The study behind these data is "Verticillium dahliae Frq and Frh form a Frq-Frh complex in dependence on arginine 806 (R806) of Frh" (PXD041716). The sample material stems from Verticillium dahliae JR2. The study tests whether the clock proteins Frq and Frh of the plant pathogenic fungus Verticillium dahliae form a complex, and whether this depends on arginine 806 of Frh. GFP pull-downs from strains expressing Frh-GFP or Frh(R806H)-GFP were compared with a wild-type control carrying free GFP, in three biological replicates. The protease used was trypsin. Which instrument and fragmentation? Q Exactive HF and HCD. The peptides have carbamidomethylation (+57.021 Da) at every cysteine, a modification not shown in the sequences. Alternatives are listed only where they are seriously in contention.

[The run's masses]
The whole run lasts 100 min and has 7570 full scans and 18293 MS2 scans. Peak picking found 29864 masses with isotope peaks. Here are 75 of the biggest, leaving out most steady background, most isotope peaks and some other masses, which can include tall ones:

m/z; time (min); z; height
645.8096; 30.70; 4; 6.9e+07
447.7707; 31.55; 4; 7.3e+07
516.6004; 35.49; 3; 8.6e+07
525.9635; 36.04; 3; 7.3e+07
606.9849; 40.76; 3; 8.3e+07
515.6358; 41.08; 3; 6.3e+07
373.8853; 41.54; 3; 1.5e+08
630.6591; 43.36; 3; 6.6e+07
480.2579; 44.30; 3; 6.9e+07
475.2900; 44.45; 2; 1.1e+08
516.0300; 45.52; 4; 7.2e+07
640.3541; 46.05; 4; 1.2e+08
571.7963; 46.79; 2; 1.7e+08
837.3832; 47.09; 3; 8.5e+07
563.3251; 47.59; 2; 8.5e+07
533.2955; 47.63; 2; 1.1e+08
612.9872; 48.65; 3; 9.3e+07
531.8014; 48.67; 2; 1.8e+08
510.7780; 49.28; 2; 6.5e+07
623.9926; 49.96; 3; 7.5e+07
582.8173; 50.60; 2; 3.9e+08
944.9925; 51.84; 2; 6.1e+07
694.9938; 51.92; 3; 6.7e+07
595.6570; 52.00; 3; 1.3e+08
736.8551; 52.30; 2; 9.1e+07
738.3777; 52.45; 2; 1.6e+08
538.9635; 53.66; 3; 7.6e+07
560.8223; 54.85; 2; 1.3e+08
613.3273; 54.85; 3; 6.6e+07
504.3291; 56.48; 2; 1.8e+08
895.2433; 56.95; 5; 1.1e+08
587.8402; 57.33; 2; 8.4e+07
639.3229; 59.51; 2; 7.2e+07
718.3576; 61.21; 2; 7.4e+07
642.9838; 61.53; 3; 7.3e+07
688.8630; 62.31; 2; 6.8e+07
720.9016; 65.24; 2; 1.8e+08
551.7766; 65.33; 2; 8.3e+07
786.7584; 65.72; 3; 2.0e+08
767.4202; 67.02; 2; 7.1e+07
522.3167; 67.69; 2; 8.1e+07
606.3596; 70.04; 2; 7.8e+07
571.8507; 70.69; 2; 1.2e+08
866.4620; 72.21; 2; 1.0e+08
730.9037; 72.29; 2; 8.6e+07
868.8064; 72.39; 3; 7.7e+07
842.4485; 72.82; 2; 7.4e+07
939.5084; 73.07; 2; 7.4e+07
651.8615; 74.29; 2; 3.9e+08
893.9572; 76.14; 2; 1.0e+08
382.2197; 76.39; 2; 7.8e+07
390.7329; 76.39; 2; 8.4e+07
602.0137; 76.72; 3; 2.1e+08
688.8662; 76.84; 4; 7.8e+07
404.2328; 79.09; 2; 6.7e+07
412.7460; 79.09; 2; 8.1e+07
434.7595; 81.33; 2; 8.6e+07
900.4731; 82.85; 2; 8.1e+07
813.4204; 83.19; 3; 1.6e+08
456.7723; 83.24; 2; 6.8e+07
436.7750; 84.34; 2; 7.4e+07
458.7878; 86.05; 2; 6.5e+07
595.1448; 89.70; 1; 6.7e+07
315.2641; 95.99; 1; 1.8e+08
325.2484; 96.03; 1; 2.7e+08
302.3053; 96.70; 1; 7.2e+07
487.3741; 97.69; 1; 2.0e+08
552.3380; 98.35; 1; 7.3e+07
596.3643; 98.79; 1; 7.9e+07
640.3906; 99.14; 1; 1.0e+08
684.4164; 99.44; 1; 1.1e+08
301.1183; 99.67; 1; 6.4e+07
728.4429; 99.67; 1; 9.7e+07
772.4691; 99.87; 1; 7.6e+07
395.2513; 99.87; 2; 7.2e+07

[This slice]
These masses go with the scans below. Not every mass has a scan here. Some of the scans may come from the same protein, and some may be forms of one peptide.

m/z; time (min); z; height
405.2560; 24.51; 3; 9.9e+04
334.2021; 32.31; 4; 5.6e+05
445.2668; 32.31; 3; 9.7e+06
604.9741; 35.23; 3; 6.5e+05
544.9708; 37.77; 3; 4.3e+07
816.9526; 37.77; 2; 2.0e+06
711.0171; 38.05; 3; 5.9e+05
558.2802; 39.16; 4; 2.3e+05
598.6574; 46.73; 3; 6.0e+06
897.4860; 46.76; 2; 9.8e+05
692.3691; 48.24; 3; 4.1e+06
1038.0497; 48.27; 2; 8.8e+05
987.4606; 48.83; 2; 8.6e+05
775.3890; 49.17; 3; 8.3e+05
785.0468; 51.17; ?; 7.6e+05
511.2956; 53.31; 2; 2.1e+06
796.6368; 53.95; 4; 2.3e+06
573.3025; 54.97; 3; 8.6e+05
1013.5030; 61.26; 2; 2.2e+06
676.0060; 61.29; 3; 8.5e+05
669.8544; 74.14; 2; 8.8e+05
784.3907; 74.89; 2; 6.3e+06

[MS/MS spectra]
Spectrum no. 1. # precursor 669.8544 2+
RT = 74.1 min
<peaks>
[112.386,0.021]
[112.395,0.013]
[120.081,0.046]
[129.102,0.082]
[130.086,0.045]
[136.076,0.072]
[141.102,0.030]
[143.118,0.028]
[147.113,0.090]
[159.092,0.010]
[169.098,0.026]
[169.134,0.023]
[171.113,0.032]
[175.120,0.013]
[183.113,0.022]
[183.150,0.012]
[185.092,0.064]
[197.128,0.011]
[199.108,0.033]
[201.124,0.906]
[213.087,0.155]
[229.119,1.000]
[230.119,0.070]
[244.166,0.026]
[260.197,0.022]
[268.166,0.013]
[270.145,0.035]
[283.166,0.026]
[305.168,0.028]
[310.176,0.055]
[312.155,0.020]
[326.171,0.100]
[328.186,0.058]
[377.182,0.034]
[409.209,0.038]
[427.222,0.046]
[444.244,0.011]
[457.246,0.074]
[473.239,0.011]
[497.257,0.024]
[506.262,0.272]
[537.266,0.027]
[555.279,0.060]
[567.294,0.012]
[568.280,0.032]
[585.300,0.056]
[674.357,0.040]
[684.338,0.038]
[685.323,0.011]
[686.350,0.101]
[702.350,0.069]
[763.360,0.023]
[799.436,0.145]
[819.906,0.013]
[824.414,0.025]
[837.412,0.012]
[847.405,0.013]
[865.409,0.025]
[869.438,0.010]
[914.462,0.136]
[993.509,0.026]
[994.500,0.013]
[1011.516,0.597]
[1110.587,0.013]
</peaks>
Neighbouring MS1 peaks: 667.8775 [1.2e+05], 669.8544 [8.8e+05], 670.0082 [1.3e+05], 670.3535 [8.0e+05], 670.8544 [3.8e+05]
Peak labels: b2 at 229.12, a2 at 201.12, y8 at 1011.52, y8++ at 506.26, PD internal at 213.09, y6 at 799.44, y7 at 914.46, y5 at 686.35, PDL internal at 326.17, y1 at 147.11, y1-H2O at 129.10, y3 at 457.25, immonium Y at 136.08, PDLTQF internal at 702.35, PD-CO internal at 185.09, PDLTQ internal at 555.28, b3 at 328.19, y4 at 585.30, y2 at 310.18, immonium F at 120.08, PDLT internal at 427.22, y1-NH3 at 130.09, TQF internal at 377.18, y4-NH3 at 568.28, y8-H2O at 993.51, y8-H2O++ at 497.26, VP-CO internal at 169.13, VPD internal at 312.16, y9 at 1110.59, y4-H2O at 567.29, VP internal at 197.13
Peptide call: DLVPDLTQFYK
Match confidence: very high
Runners-up: none close

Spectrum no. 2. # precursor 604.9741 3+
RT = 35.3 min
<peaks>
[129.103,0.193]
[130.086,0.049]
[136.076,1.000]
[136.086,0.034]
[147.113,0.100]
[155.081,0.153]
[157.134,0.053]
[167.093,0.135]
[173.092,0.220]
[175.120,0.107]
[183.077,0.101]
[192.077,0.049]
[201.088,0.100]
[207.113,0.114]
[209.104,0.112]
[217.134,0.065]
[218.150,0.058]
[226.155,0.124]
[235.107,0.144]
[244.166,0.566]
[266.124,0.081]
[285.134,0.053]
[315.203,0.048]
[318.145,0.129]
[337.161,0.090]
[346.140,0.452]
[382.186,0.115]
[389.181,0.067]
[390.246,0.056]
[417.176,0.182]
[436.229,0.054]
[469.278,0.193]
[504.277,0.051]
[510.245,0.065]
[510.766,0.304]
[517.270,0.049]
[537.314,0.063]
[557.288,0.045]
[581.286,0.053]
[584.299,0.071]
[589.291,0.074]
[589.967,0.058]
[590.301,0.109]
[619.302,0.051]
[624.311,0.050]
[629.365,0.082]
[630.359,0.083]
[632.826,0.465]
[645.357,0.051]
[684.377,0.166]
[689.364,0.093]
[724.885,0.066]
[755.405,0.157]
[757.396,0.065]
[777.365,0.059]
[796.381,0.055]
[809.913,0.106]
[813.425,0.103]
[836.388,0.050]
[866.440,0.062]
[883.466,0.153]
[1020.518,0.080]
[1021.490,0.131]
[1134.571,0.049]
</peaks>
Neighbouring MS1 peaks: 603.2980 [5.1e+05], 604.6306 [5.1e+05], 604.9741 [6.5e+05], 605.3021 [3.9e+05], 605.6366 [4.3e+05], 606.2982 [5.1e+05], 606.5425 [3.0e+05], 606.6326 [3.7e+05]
Peak labels: immonium Y at 136.08, y2 at 244.17, y12++ at 632.83, b3-H2O at 346.14, y10++ at 510.77, a2 at 173.09, y1-H2O at 129.10, y5 at 469.28, b4-H2O at 417.18, y8 at 755.41, PG internal at 155.08, y9 at 883.47, AY internal at 235.11, y2-H2O at 226.16, PFH internal at 382.19, AY-CO internal at 207.11, b2-H2O at 183.08, y1 at 147.11, b2 at 201.09, y13++ at 689.36, HQA internal at 337.16, HQ internal at 266.12, y10 at 1020.52, y11++ at 584.30, y14++ at 724.89, PFHQ internal at 510.25, y9-NH3 at 866.44, FH internal at 285.13, PFHQA internal at 581.29, y12-NH3++ at 624.31, y1-NH3 at 130.09, y3 at 315.20
Peptide call: EAYALPFHQATNPGAPK as its M+1 isotope
Match confidence: very high
Runners-up: none close

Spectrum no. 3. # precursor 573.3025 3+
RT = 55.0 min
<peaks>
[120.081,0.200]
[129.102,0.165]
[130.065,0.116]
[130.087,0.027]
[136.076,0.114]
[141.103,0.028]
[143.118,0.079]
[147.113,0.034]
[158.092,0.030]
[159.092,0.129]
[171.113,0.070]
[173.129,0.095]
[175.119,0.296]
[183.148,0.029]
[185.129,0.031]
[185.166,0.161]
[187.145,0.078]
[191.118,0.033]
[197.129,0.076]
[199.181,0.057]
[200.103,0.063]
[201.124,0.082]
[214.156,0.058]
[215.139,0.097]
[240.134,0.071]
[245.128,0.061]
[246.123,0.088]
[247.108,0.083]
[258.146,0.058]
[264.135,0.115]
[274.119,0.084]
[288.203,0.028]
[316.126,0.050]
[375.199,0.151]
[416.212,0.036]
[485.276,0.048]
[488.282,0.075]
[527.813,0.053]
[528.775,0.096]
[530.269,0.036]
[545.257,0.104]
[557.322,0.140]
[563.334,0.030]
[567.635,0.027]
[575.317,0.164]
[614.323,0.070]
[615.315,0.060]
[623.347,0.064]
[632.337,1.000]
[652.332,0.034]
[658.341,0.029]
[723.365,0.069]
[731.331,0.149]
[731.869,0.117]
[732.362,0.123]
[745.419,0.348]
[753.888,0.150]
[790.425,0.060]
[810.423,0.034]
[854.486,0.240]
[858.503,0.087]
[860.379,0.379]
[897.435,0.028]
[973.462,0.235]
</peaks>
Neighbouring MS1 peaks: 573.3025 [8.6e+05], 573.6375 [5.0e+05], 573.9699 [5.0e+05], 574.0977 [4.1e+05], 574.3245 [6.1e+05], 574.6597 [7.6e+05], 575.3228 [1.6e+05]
Peak labels: y6 at 632.34, b7 at 860.38, y7 at 745.42, y1 at 175.12, b8 at 973.46, y5 at 575.32, y3 at 375.20, b6 at 731.33, immonium W at 159.09, b5 at 545.26, SL-CO internal at 173.13, y8 at 858.50, SL internal at 201.12, LG-CO internal at 143.12, y4 at 488.28, LGS-H2O internal at 240.13, LG internal at 171.11, y6-H2O at 614.32, y6-NH3 at 615.32, LGS internal at 258.15, y9-H2O++ at 485.28, b4 at 416.21, LA internal at 185.13, y1-NH3 at 158.09
Peptide call: KSAEEWEILGSLAER
Match confidence: high
Runners-up: none close

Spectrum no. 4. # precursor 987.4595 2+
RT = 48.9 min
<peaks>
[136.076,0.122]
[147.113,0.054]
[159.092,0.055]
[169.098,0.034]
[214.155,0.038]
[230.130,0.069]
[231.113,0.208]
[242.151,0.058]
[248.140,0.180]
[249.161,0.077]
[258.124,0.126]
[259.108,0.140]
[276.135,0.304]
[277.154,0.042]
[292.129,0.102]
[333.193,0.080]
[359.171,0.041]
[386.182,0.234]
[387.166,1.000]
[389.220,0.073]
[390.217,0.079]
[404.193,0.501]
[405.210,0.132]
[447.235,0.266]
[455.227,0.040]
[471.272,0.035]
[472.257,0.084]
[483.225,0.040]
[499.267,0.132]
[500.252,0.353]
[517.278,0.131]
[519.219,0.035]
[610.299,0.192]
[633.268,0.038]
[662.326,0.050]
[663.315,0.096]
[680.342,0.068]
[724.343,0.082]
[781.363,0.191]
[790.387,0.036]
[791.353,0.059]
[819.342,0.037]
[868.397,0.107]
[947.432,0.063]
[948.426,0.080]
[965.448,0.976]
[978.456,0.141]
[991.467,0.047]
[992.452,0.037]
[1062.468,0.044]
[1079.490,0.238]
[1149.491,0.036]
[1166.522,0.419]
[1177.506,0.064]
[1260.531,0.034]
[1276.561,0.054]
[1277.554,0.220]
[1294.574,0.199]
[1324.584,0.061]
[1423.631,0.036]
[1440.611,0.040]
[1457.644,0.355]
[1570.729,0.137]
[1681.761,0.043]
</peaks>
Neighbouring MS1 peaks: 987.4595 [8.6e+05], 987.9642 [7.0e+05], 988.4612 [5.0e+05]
Peak labels: b3-NH3 at 387.17, y9 at 965.45, b3 at 404.19, y11 at 1166.52, y13 at 1457.64, b4-NH3 at 500.25, b2 at 276.14, y4 at 447.24, y10 at 1079.49, b3-H2O at 386.18, y12-NH3 at 1277.55, y12 at 1294.57, y5 at 610.30, y7 at 781.36, a2 at 248.14, precursor-H2O++ at 978.46, b2-NH3 at 259.11, y14 at 1570.73, b4-H2O at 499.27, QLY internal at 405.21, b4 at 517.28, b2-H2O at 258.12, immonium Y at 136.08, y8 at 868.40, YQ internal at 292.13, b5-NH3 at 663.32, y6 at 724.34, y9-NH3 at 948.43, y2 at 333.19, y3 at 390.22, LY-CO internal at 249.16, FQL internal at 389.22, b5 at 680.34, y9-H2O at 947.43, QL internal at 242.15, immonium W at 159.09, y12-H2O at 1276.56, y1 at 147.11, b5-H2O at 662.33, b8-H2O at 991.47, y10-NH3 at 1062.47, y15-NH3 at 1681.76, LY internal at 277.15, y13-NH3 at 1440.61, y9++ at 483.23, QL-CO internal at 214.16, b8-NH3 at 992.45, b6-H2O at 790.39, y11-NH3 at 1149.49, PSGNY internal at 519.22
Peptide call: QFQLYQSNPSGNYGGWK
Match confidence: very high
Runners-up: none close

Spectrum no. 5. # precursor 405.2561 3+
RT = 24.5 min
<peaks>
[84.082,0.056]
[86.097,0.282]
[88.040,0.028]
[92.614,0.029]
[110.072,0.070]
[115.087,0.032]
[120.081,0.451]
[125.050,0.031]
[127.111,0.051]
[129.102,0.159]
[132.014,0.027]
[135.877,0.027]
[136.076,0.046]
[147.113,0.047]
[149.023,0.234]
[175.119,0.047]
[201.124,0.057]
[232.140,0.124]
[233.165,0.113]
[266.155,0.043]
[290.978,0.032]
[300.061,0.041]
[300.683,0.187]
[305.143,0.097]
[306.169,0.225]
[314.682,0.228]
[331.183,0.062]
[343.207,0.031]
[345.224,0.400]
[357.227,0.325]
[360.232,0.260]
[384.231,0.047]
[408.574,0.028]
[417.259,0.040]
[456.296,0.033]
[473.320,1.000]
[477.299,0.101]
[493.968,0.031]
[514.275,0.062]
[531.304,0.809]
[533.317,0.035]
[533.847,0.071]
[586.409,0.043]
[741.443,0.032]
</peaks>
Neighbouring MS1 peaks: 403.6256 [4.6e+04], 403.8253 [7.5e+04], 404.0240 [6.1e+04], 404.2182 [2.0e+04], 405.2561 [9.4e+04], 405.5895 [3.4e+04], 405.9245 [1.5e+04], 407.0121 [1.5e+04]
Peak labels: y4 at 473.32, b4 at 531.30, immonium F at 120.08, immonium L/I at 86.10, y3 at 360.23, b5++ at 314.68, b5-NH3++ at 306.17, y1-H2O at 129.10, a2 at 233.17, y8++ at 477.30, y9++ at 533.85, b4-NH3 at 514.28, immonium K-NH3 at 84.08, y1 at 147.11, b4++ at 266.16, y5 at 586.41, b3 at 417.26, y4-NH3 at 456.30, b6 at 741.44, y3-NH3 at 343.21
Peptide call: FIRNPLLGRK
Match confidence: very high
Runners-up: none close

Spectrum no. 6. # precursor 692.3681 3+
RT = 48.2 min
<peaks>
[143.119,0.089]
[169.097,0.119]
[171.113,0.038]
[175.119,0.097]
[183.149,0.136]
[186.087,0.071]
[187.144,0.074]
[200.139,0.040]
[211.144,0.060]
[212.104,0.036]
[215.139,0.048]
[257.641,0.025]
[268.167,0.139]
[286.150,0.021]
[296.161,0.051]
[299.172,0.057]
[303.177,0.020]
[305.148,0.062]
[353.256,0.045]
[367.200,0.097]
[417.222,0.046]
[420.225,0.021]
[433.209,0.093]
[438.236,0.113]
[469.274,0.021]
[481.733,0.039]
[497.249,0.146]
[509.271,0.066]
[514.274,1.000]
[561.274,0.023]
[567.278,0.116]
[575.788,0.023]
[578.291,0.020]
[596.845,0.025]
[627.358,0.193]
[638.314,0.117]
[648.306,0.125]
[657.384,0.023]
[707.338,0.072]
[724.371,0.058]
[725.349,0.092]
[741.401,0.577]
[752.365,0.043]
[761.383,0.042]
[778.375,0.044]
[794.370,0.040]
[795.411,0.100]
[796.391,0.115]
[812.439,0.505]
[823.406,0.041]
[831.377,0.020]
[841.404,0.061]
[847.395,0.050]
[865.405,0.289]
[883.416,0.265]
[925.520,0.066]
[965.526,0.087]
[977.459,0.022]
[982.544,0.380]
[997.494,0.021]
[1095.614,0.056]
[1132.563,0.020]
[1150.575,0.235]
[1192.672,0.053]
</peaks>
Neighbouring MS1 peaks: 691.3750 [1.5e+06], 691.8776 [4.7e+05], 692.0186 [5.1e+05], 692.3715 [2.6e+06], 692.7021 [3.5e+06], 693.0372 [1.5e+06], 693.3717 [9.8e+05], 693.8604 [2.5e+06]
Peak labels: y4 at 514.27, y6 at 741.40, y7 at 812.44, y9 at 982.54, b10-H2O at 865.41, b10 at 883.42, b13 at 1150.58, y5 at 627.36, y4-NH3 at 497.25, PIG internal at 268.17, PI-CO internal at 183.15, b2 at 169.10, b7 at 638.31, PPTAAE internal at 567.28, b9 at 796.39, b5 at 438.24, y7-NH3 at 795.41, y1 at 175.12, b4 at 367.20, b8 at 725.35, IG-CO internal at 143.12, y9-NH3 at 965.53, b8-H2O at 707.34, AN internal at 186.09, b6 at 509.27, y8 at 925.52, PI internal at 211.14, y6-NH3 at 724.37, IAN internal at 299.17, y11 at 1192.67, PPT internal at 296.16, y3 at 417.22, b9-H2O at 778.38, IG internal at 171.11, PN internal at 212.10, y4++ at 257.64, y11++ at 596.85, b5-H2O at 420.23, y2-NH3 at 286.15, y2 at 303.18, b13-H2O at 1132.56
Peptide call: APPTAAESASPIGIANLPNQR
Match confidence: very high
Runners-up: none close

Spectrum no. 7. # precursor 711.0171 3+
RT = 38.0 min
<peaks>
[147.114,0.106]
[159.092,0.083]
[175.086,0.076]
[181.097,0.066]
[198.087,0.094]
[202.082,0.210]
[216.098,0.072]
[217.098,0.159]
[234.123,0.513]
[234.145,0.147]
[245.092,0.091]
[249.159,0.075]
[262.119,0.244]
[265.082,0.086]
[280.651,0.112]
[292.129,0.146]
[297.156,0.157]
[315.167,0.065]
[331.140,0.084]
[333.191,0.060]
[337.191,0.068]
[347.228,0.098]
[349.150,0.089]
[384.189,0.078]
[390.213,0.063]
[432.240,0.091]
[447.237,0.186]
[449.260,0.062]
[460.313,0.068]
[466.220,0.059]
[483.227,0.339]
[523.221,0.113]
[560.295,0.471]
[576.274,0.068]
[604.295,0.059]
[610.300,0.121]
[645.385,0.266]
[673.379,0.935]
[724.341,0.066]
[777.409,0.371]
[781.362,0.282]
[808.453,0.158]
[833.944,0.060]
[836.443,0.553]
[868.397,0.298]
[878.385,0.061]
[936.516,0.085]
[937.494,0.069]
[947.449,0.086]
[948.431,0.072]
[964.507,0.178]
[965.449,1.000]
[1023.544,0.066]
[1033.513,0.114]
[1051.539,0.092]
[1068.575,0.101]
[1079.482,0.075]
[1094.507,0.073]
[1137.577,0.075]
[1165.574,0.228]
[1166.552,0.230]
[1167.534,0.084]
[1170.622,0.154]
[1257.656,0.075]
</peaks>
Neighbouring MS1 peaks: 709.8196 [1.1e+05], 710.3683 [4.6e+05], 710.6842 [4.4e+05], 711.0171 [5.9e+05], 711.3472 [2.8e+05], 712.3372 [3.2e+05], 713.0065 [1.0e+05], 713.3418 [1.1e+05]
Peak labels: y9 at 965.45, b5 at 673.38, b6 at 836.44, b4 at 560.30, y9++ at 483.23, y8 at 868.40, y7 at 781.36, a5 at 645.39, b9 at 1165.57, SN internal at 202.08, y4 at 447.24, b7 at 964.51, a6 at 808.45, YQ internal at 292.13, y5 at 610.30, b8-H2O at 1033.51, b4++ at 280.65, y1 at 147.11, QS-H2O internal at 198.09, b8 at 1051.54, b3 at 432.24, y9-H2O at 947.45, immonium W at 159.09, a9 at 1137.58, y10 at 1079.48, y9-NH3 at 948.43, QS internal at 216.10, b5++ at 337.19, y6 at 724.34, a8 at 1023.54, y3 at 390.21, y2 at 333.19
Peptide call: RQFQLYQSNPSGNYGGWK as its M+1 isotope
Match confidence: very high
Runners-up: none close

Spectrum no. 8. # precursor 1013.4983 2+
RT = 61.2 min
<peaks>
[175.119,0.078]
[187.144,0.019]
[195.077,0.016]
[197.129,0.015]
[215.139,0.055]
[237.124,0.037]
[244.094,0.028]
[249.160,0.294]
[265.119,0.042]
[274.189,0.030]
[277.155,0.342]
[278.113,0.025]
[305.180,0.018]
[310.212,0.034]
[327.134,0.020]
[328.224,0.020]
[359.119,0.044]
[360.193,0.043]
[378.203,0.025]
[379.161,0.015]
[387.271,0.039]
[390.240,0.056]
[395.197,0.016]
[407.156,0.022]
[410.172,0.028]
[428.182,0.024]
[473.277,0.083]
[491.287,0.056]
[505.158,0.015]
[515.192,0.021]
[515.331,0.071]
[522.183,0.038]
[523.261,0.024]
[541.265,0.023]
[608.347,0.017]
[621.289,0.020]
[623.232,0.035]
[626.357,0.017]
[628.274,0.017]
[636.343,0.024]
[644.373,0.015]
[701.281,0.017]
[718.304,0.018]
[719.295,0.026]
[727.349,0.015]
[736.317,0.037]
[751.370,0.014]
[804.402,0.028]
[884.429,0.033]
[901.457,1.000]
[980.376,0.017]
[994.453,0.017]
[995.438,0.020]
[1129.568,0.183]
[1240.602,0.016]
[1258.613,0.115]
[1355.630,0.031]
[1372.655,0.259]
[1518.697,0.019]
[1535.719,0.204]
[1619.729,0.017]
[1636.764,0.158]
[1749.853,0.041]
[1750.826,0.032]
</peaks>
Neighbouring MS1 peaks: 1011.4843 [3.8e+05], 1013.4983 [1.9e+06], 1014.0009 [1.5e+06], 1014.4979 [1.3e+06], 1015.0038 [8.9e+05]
Peak labels: y7 at 901.46, b2 at 277.16, a2 at 249.16, y11 at 1372.66, y12 at 1535.72, y9 at 1129.57, y13 at 1636.76, y10 at 1258.61, b4-H2O at 473.28, y1 at 175.12, y4 at 515.33, b4 at 491.29, b3 at 390.24, LT internal at 215.14, NED internal at 359.12, LTY-H2O internal at 360.19, TY internal at 265.12, y14 at 1749.85, y3 at 387.27, YNED internal at 522.18, TY-CO internal at 237.12, LLT-H2O internal at 310.21, y7-NH3 at 884.43, y11-NH3 at 1355.63, y2 at 274.19, NE internal at 244.09, y6 at 804.40, YN internal at 278.11, LTY internal at 378.20, b5-H2O at 636.34, YNE internal at 407.16, PCEQ internal at 515.19, LLT internal at 328.22, b8-NH3 at 995.44, LT-CO internal at 187.14, y12-NH3 at 1518.70, y5-H2O at 626.36, b8-H2O at 994.45, y13-NH3 at 1619.73, PCEQL internal at 628.27, y10-H2O at 1240.60, TYN internal at 379.16, PCEQLV internal at 727.35, y5 at 644.37, LT-H2O internal at 197.13, b6-NH3 at 751.37
Peptide call: YLLTYNEDIPCEQLVR
Match confidence: very high
Runners-up: none close

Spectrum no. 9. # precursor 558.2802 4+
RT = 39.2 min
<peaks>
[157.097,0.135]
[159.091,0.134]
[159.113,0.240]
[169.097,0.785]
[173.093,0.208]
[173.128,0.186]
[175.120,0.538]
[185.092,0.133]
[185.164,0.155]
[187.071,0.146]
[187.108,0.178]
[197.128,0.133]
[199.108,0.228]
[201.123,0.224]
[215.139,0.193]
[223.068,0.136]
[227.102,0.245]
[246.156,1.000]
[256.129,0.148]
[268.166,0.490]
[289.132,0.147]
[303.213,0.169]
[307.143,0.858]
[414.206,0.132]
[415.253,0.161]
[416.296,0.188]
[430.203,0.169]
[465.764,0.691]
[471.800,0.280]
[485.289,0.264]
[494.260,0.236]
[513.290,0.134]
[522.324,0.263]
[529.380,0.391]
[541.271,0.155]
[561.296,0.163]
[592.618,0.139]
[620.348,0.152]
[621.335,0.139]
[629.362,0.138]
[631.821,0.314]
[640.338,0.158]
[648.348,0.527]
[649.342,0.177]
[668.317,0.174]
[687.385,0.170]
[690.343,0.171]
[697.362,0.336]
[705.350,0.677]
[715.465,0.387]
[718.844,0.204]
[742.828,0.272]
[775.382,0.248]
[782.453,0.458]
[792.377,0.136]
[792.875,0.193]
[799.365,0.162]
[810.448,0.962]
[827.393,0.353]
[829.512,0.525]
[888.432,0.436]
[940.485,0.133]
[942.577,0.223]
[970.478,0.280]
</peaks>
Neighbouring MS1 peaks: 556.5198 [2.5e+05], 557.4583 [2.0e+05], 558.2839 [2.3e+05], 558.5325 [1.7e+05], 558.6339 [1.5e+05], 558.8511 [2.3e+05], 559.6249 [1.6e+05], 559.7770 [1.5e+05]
Peak labels: y2 at 246.16, b2-H2O at 169.10, y1 at 175.12, PAV internal at 268.17, y15++ at 888.43, y7 at 827.39, y13++ at 775.38, a2 at 159.11, PAVPE internal at 494.26, y12++ at 718.84, b2 at 187.11, y11++ at 668.32, y6 at 690.34, y5 at 561.30, SPA internal at 256.13, y15+++ at 592.62, y8 at 940.49, y7++ at 414.21
Peptide call: VSPAVPELTEEHIHESIDAR as its M+1 isotope
Match confidence: very high
Runners-up: none close

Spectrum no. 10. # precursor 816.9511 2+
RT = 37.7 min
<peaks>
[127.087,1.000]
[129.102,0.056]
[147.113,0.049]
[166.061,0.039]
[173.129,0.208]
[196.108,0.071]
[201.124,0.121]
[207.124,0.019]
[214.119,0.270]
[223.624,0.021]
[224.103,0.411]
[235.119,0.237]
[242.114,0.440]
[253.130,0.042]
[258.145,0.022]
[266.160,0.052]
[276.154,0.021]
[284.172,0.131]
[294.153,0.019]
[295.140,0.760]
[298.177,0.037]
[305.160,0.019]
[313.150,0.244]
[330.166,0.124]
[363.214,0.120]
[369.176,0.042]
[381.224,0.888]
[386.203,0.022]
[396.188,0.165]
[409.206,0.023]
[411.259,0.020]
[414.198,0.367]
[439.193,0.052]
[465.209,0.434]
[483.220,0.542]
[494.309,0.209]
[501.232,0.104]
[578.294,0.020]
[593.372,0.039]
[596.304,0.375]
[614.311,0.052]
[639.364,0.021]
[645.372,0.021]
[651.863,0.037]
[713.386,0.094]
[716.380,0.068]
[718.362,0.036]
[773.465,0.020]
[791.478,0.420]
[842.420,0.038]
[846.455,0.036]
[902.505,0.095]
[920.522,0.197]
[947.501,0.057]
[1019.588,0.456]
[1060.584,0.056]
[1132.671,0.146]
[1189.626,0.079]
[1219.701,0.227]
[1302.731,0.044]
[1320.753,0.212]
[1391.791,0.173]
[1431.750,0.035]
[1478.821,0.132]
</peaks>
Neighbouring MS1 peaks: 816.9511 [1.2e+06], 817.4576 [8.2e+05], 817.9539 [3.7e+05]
Peak labels: a2 at 173.13, b3 at 330.17, b2 at 201.12, y10 at 1189.63, y12++ at 716.38, y8 at 947.50, y9 at 1060.58, y1-H2O at 129.10, y1 at 147.11, y11++ at 651.86, y7 at 846.46, y6 at 718.36, y12 at 1431.75, y2-H2O at 258.15, y2 at 276.15
Peptide call: TVEIEITKAELEEK as its M+1 isotope
Match confidence: high
Runners-up: none close

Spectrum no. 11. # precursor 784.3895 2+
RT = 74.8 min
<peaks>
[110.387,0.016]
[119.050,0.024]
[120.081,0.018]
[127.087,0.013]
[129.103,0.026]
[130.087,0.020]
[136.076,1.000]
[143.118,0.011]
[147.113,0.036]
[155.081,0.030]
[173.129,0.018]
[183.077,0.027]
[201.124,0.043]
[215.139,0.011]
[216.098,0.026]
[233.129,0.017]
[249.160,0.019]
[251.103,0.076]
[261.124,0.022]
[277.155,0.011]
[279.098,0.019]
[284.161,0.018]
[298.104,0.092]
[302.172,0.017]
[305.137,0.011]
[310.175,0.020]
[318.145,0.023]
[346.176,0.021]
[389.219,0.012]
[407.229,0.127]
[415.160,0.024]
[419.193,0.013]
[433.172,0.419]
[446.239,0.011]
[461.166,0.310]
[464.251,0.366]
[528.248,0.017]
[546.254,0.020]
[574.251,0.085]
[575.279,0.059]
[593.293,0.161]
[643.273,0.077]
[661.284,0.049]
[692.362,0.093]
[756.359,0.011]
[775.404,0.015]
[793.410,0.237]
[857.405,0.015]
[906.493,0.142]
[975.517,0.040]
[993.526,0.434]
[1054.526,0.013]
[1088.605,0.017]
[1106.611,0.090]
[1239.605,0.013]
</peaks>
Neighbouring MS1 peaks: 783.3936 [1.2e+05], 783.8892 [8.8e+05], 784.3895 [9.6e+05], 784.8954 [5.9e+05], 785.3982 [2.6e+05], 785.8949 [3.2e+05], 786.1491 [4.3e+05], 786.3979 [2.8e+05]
Peak labels: b2 at 216.10, immonium F at 120.08, y10 at 1239.61, y8 at 1054.53
Peptide call: SQLNAFFDVLEER
Match confidence: very low
Runners-up: HLGEGKGNREANER as its M+1 isotope, very low
More than one peptide fits the precursor and some of the fragments.

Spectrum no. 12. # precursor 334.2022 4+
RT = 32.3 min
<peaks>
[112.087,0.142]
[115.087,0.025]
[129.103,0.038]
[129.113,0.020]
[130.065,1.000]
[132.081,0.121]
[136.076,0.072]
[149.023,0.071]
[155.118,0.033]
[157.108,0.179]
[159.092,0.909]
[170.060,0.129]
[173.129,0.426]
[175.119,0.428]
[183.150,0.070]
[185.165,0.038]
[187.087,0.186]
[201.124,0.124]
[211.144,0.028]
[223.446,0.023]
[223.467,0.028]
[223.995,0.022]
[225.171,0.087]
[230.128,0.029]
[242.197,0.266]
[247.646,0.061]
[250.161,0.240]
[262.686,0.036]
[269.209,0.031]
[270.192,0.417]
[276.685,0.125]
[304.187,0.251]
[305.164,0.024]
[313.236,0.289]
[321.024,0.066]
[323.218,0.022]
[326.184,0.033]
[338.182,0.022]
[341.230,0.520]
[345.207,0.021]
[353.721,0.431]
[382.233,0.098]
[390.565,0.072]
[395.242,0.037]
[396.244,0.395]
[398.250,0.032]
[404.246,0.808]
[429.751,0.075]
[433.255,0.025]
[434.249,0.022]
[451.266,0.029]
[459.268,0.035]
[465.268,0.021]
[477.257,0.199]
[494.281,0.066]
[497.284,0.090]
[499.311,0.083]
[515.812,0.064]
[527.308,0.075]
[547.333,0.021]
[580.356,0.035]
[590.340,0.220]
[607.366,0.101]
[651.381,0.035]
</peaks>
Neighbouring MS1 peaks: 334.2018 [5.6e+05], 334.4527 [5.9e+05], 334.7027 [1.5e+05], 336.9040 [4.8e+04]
Peak labels: immonium W at 159.09, y6++ at 404.25, b3 at 341.23, y5++ at 353.72, y1 at 175.12, TV-CO internal at 173.13, b2 at 270.19, a3 at 313.24, a2 at 242.20, y4++ at 304.19, y4-NH3 at 590.34, y3-NH3 at 477.26, y1-H2O at 157.11, immonium R-NH3 at 112.09, TV internal at 201.12, y4 at 607.37, y7++ at 497.28, a4 at 499.31, b4 at 527.31, immonium Y at 136.08, y3 at 494.28, y3++ at 247.65, y6-H2O++ at 395.24, LYR internal at 433.26, b3-H2O at 323.22, y5-NH3++ at 345.21, a1 at 129.11
Peptide call: RIAWTVLYRR
Match confidence: very high
Runners-up: none close

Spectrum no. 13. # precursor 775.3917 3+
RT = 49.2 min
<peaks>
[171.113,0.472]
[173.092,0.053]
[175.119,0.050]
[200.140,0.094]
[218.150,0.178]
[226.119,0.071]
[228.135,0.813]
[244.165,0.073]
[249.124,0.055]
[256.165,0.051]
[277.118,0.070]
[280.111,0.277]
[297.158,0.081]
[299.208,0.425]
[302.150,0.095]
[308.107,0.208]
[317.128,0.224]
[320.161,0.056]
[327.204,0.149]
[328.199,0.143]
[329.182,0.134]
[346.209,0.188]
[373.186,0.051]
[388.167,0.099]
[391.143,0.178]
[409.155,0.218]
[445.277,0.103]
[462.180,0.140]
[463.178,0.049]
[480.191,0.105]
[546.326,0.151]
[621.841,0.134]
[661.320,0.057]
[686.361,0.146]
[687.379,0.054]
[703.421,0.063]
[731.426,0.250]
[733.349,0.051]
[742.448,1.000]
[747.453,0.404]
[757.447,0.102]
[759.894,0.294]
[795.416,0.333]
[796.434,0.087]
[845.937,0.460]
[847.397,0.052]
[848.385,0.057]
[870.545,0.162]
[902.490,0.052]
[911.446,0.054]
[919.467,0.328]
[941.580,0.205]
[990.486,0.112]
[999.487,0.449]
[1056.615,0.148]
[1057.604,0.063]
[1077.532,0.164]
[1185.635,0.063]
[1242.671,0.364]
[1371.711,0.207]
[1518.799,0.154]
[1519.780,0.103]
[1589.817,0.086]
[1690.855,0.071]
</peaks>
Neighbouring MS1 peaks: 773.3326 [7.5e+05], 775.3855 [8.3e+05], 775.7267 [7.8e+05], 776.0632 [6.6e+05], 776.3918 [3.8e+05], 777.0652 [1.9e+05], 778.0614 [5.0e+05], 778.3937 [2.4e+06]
Peak labels: y7 at 742.45, b3 at 228.14, b2 at 171.11, y16++ at 845.94, y18++ at 999.49, a4 at 299.21, y12 at 1242.67, y15++ at 795.42, y17++ at 919.47, y14++ at 759.89, CF-CO internal at 280.11, GVC internal at 317.13, CFT internal at 409.16, CF internal at 308.11, y13 at 1371.71, y9 at 941.58, y3 at 346.21, y2 at 218.15, CFT-H2O internal at 391.14, y20++ at 1077.53, y8 at 870.55, y5 at 546.33, b4 at 327.20, y10 at 1056.62, y13++ at 686.36, y3-H2O at 328.20, y12++ at 621.84, y3-NH3 at 329.18, y18-H2O++ at 990.49, CFTA internal at 480.19, y4 at 445.28, FTA-H2O internal at 302.15, a3 at 200.14, y15 at 1589.82, y16 at 1690.86, FE internal at 277.12, FTA internal at 320.16, FT internal at 249.12, TA internal at 173.09, VGV internal at 256.17
Peptide call: AVGVCFTAFEGEDAKPVTVQAK
Match confidence: very high
Runners-up: none close

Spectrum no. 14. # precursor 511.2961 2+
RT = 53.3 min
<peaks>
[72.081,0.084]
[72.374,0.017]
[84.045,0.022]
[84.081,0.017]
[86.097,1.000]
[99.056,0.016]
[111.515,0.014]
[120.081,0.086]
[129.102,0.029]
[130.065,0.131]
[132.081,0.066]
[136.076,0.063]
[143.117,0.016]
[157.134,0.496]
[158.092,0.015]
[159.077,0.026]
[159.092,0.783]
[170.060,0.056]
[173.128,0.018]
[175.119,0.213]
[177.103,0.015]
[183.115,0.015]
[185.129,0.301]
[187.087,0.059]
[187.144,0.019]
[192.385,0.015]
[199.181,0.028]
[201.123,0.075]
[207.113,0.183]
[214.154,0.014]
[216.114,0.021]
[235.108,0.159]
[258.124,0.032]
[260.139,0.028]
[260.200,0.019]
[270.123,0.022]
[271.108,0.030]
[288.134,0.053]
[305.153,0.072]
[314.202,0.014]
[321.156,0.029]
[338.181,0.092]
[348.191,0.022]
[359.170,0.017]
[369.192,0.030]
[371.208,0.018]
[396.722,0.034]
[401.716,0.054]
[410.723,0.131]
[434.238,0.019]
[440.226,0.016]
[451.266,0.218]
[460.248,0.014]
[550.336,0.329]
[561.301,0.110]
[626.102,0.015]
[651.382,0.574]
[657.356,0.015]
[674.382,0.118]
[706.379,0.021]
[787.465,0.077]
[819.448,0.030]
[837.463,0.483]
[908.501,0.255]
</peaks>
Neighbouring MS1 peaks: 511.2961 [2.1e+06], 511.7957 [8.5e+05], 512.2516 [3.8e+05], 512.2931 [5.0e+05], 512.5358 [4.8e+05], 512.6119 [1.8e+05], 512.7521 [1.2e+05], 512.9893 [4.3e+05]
Peak labels: immonium L/I at 86.10, immonium W at 159.09, y5 at 651.38, a2 at 157.13, y6 at 837.46, y4 at 550.34, b2 at 185.13, y7 at 908.50, y3 at 451.27, y1 at 175.12, y6-NH3++ at 410.72, y2 at 338.18, immonium V at 72.08, TV internal at 201.12, immonium Y at 136.08, WT internal at 288.13, AW internal at 258.12, y6-H2O at 819.45, y2-NH3 at 321.16, WT-CO internal at 260.14, WT-H2O internal at 270.12, y3-NH3 at 434.24, b3 at 371.21, TV-CO internal at 173.13, AWT internal at 359.17, TV-H2O internal at 183.12, y1-NH3 at 158.09
Peptide call: IAWTVLYR
Match confidence: very high
Runners-up: none close

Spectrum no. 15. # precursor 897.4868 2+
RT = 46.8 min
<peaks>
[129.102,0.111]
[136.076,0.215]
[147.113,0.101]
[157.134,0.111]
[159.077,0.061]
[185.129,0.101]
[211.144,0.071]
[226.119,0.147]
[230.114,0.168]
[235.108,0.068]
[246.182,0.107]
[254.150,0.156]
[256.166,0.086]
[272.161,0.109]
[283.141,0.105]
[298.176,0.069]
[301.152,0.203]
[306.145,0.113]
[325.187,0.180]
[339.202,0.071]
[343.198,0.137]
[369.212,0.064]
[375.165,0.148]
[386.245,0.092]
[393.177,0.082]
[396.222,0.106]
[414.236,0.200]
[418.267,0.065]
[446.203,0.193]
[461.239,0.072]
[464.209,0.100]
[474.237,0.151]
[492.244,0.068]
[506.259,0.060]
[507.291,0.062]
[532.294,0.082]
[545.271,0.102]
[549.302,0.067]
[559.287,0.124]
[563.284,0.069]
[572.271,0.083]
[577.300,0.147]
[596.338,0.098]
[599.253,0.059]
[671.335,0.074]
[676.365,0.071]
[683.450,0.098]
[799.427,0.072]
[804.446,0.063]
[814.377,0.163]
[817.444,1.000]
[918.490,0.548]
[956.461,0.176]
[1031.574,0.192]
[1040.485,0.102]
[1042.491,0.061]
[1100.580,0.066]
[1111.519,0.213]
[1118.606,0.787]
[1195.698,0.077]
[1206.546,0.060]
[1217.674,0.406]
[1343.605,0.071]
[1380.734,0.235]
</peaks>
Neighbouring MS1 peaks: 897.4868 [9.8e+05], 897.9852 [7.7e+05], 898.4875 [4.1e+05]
Peak labels: y8 at 817.44, y11 at 1118.61, y9 at 918.49, y12 at 1217.67, y13 at 1380.73, immonium Y at 136.08, b5 at 414.24, y10 at 1031.57, b4-H2O at 325.19, SAA internal at 230.11, b3-H2O at 254.15, b6 at 577.30, b4 at 343.20, b6-H2O at 559.29, AAY internal at 306.15, y1-H2O at 129.10, a2 at 157.13, b3 at 272.16, y2 at 246.18, b5-H2O at 396.22, b2 at 185.13, y1 at 147.11, PSTNTA internal at 572.27, SAAY internal at 393.18, y8-H2O at 799.43, b7 at 676.37, AY internal at 235.11, a6 at 549.30, y4 at 418.27, y10-H2O++ at 507.29, SA internal at 159.08
Peptide call: ALSAAYVSLTPSTNTAVK
Match confidence: very high
Runners-up: none close

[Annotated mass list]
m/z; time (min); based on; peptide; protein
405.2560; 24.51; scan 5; FIRNPLLGRK; 40S ribosomal protein S24 (A0A2J8E0P6)
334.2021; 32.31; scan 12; RIAWTVLYRR; Large ribosomal subunit protein eL24-related N-terminal domain-containing protein (A0AA44WEY4)
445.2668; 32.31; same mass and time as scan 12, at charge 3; RIAWTVLYRR; Large ribosomal subunit protein eL24-related N-terminal domain-containing protein (A0AA44WEY4)
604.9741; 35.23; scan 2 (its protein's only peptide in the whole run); EAYALPFHQATNPGAPK as its M+1 isotope; MMS19 nucleotide excision repair protein (A0AA44WC48) (rests on one peptide)
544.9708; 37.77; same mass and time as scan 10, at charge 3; TVEIEITKAELEEK as its M+1 isotope; Septin-type G domain-containing protein (A0A2J8FKX2)
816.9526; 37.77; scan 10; TVEIEITKAELEEK as its M+1 isotope; Septin-type G domain-containing protein (A0A2J8FKX2)
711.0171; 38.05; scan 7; RQFQLYQSNPSGNYGGWK as its M+1 isotope; Proteasome subunit alpha type (A0A2J8FMZ3)
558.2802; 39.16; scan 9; VSPAVPELTEEHIHESIDAR as its M+1 isotope; Bud site selection protein (A0AA45ALT4)
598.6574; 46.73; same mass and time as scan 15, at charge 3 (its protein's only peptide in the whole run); ALSAAYVSLTPSTNTAVK; Ribosome biogenesis protein C8F11.04 (A0AA45ANF6) (rests on one peptide)
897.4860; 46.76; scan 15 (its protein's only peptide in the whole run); ALSAAYVSLTPSTNTAVK; Ribosome biogenesis protein C8F11.04 (A0AA45ANF6) (rests on one peptide)
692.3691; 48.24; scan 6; APPTAAESASPIGIANLPNQR; Septin-type G domain-containing protein (A0A2J8FKX2)
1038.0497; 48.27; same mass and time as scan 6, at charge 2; APPTAAESASPIGIANLPNQR; Septin-type G domain-containing protein (A0A2J8FKX2)
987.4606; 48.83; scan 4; QFQLYQSNPSGNYGGWK; Proteasome subunit alpha type (A0A2J8FMZ3)
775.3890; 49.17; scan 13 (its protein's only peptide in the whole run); AVGVCFTAFEGEDAKPVTVQAK; RanBD1 domain-containing protein (A0A2J8CBI4) (rests on one peptide)
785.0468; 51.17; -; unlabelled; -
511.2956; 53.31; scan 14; IAWTVLYR; Large ribosomal subunit protein eL24-related N-terminal domain-containing protein (A0AA44WEY4)
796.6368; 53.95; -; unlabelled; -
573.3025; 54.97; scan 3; KSAEEWEILGSLAER; Bud site selection protein (A0AA45ALT4)
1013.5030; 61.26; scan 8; YLLTYNEDIPCEQLVR; Proteasome subunit alpha type (A0A2J8FMZ3)
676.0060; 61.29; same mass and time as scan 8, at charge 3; YLLTYNEDIPCEQLVR; Proteasome subunit alpha type (A0A2J8FMZ3)
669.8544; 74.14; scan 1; DLVPDLTQFYK; Succinate dehydrogenase [ubiquinone] iron-sulfur subunit, mitochondrial (A0A2J8FQC2)
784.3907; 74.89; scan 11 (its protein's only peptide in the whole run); SQLNAFFDVLEER (only a guess); Uncharacterized protein (A0A444RKU5), if the peptide is right (rests on one peptide)

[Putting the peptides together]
- Scans 3 and 9: 2 peptides of Bud site selection protein (BJF96_g5175, A0AA45ALT4). These scans cover residues 2-21 and 572-586 of its 698 residues.
- Scans 4, 7 and 8: 3 peptides of Proteasome subunit alpha type (BJF96_g8002, A0A2J8FMZ3). These scans cover residues 97-112 and 143-160 of its 251 residues.
- Scans 6 and 10: 2 peptides of Septin-type G domain-containing protein (BJF96_g1481, A0A2J8FKX2). These scans cover residues 2-22 and 74-87 of its 387 residues.
- Scans 12 and 14: 2 peptides of Large ribosomal subunit protein eL24-related N-terminal domain-containing protein (BJF96_g8782, A0AA44WEY4). These scans cover residues 66-75 of its 178 residues.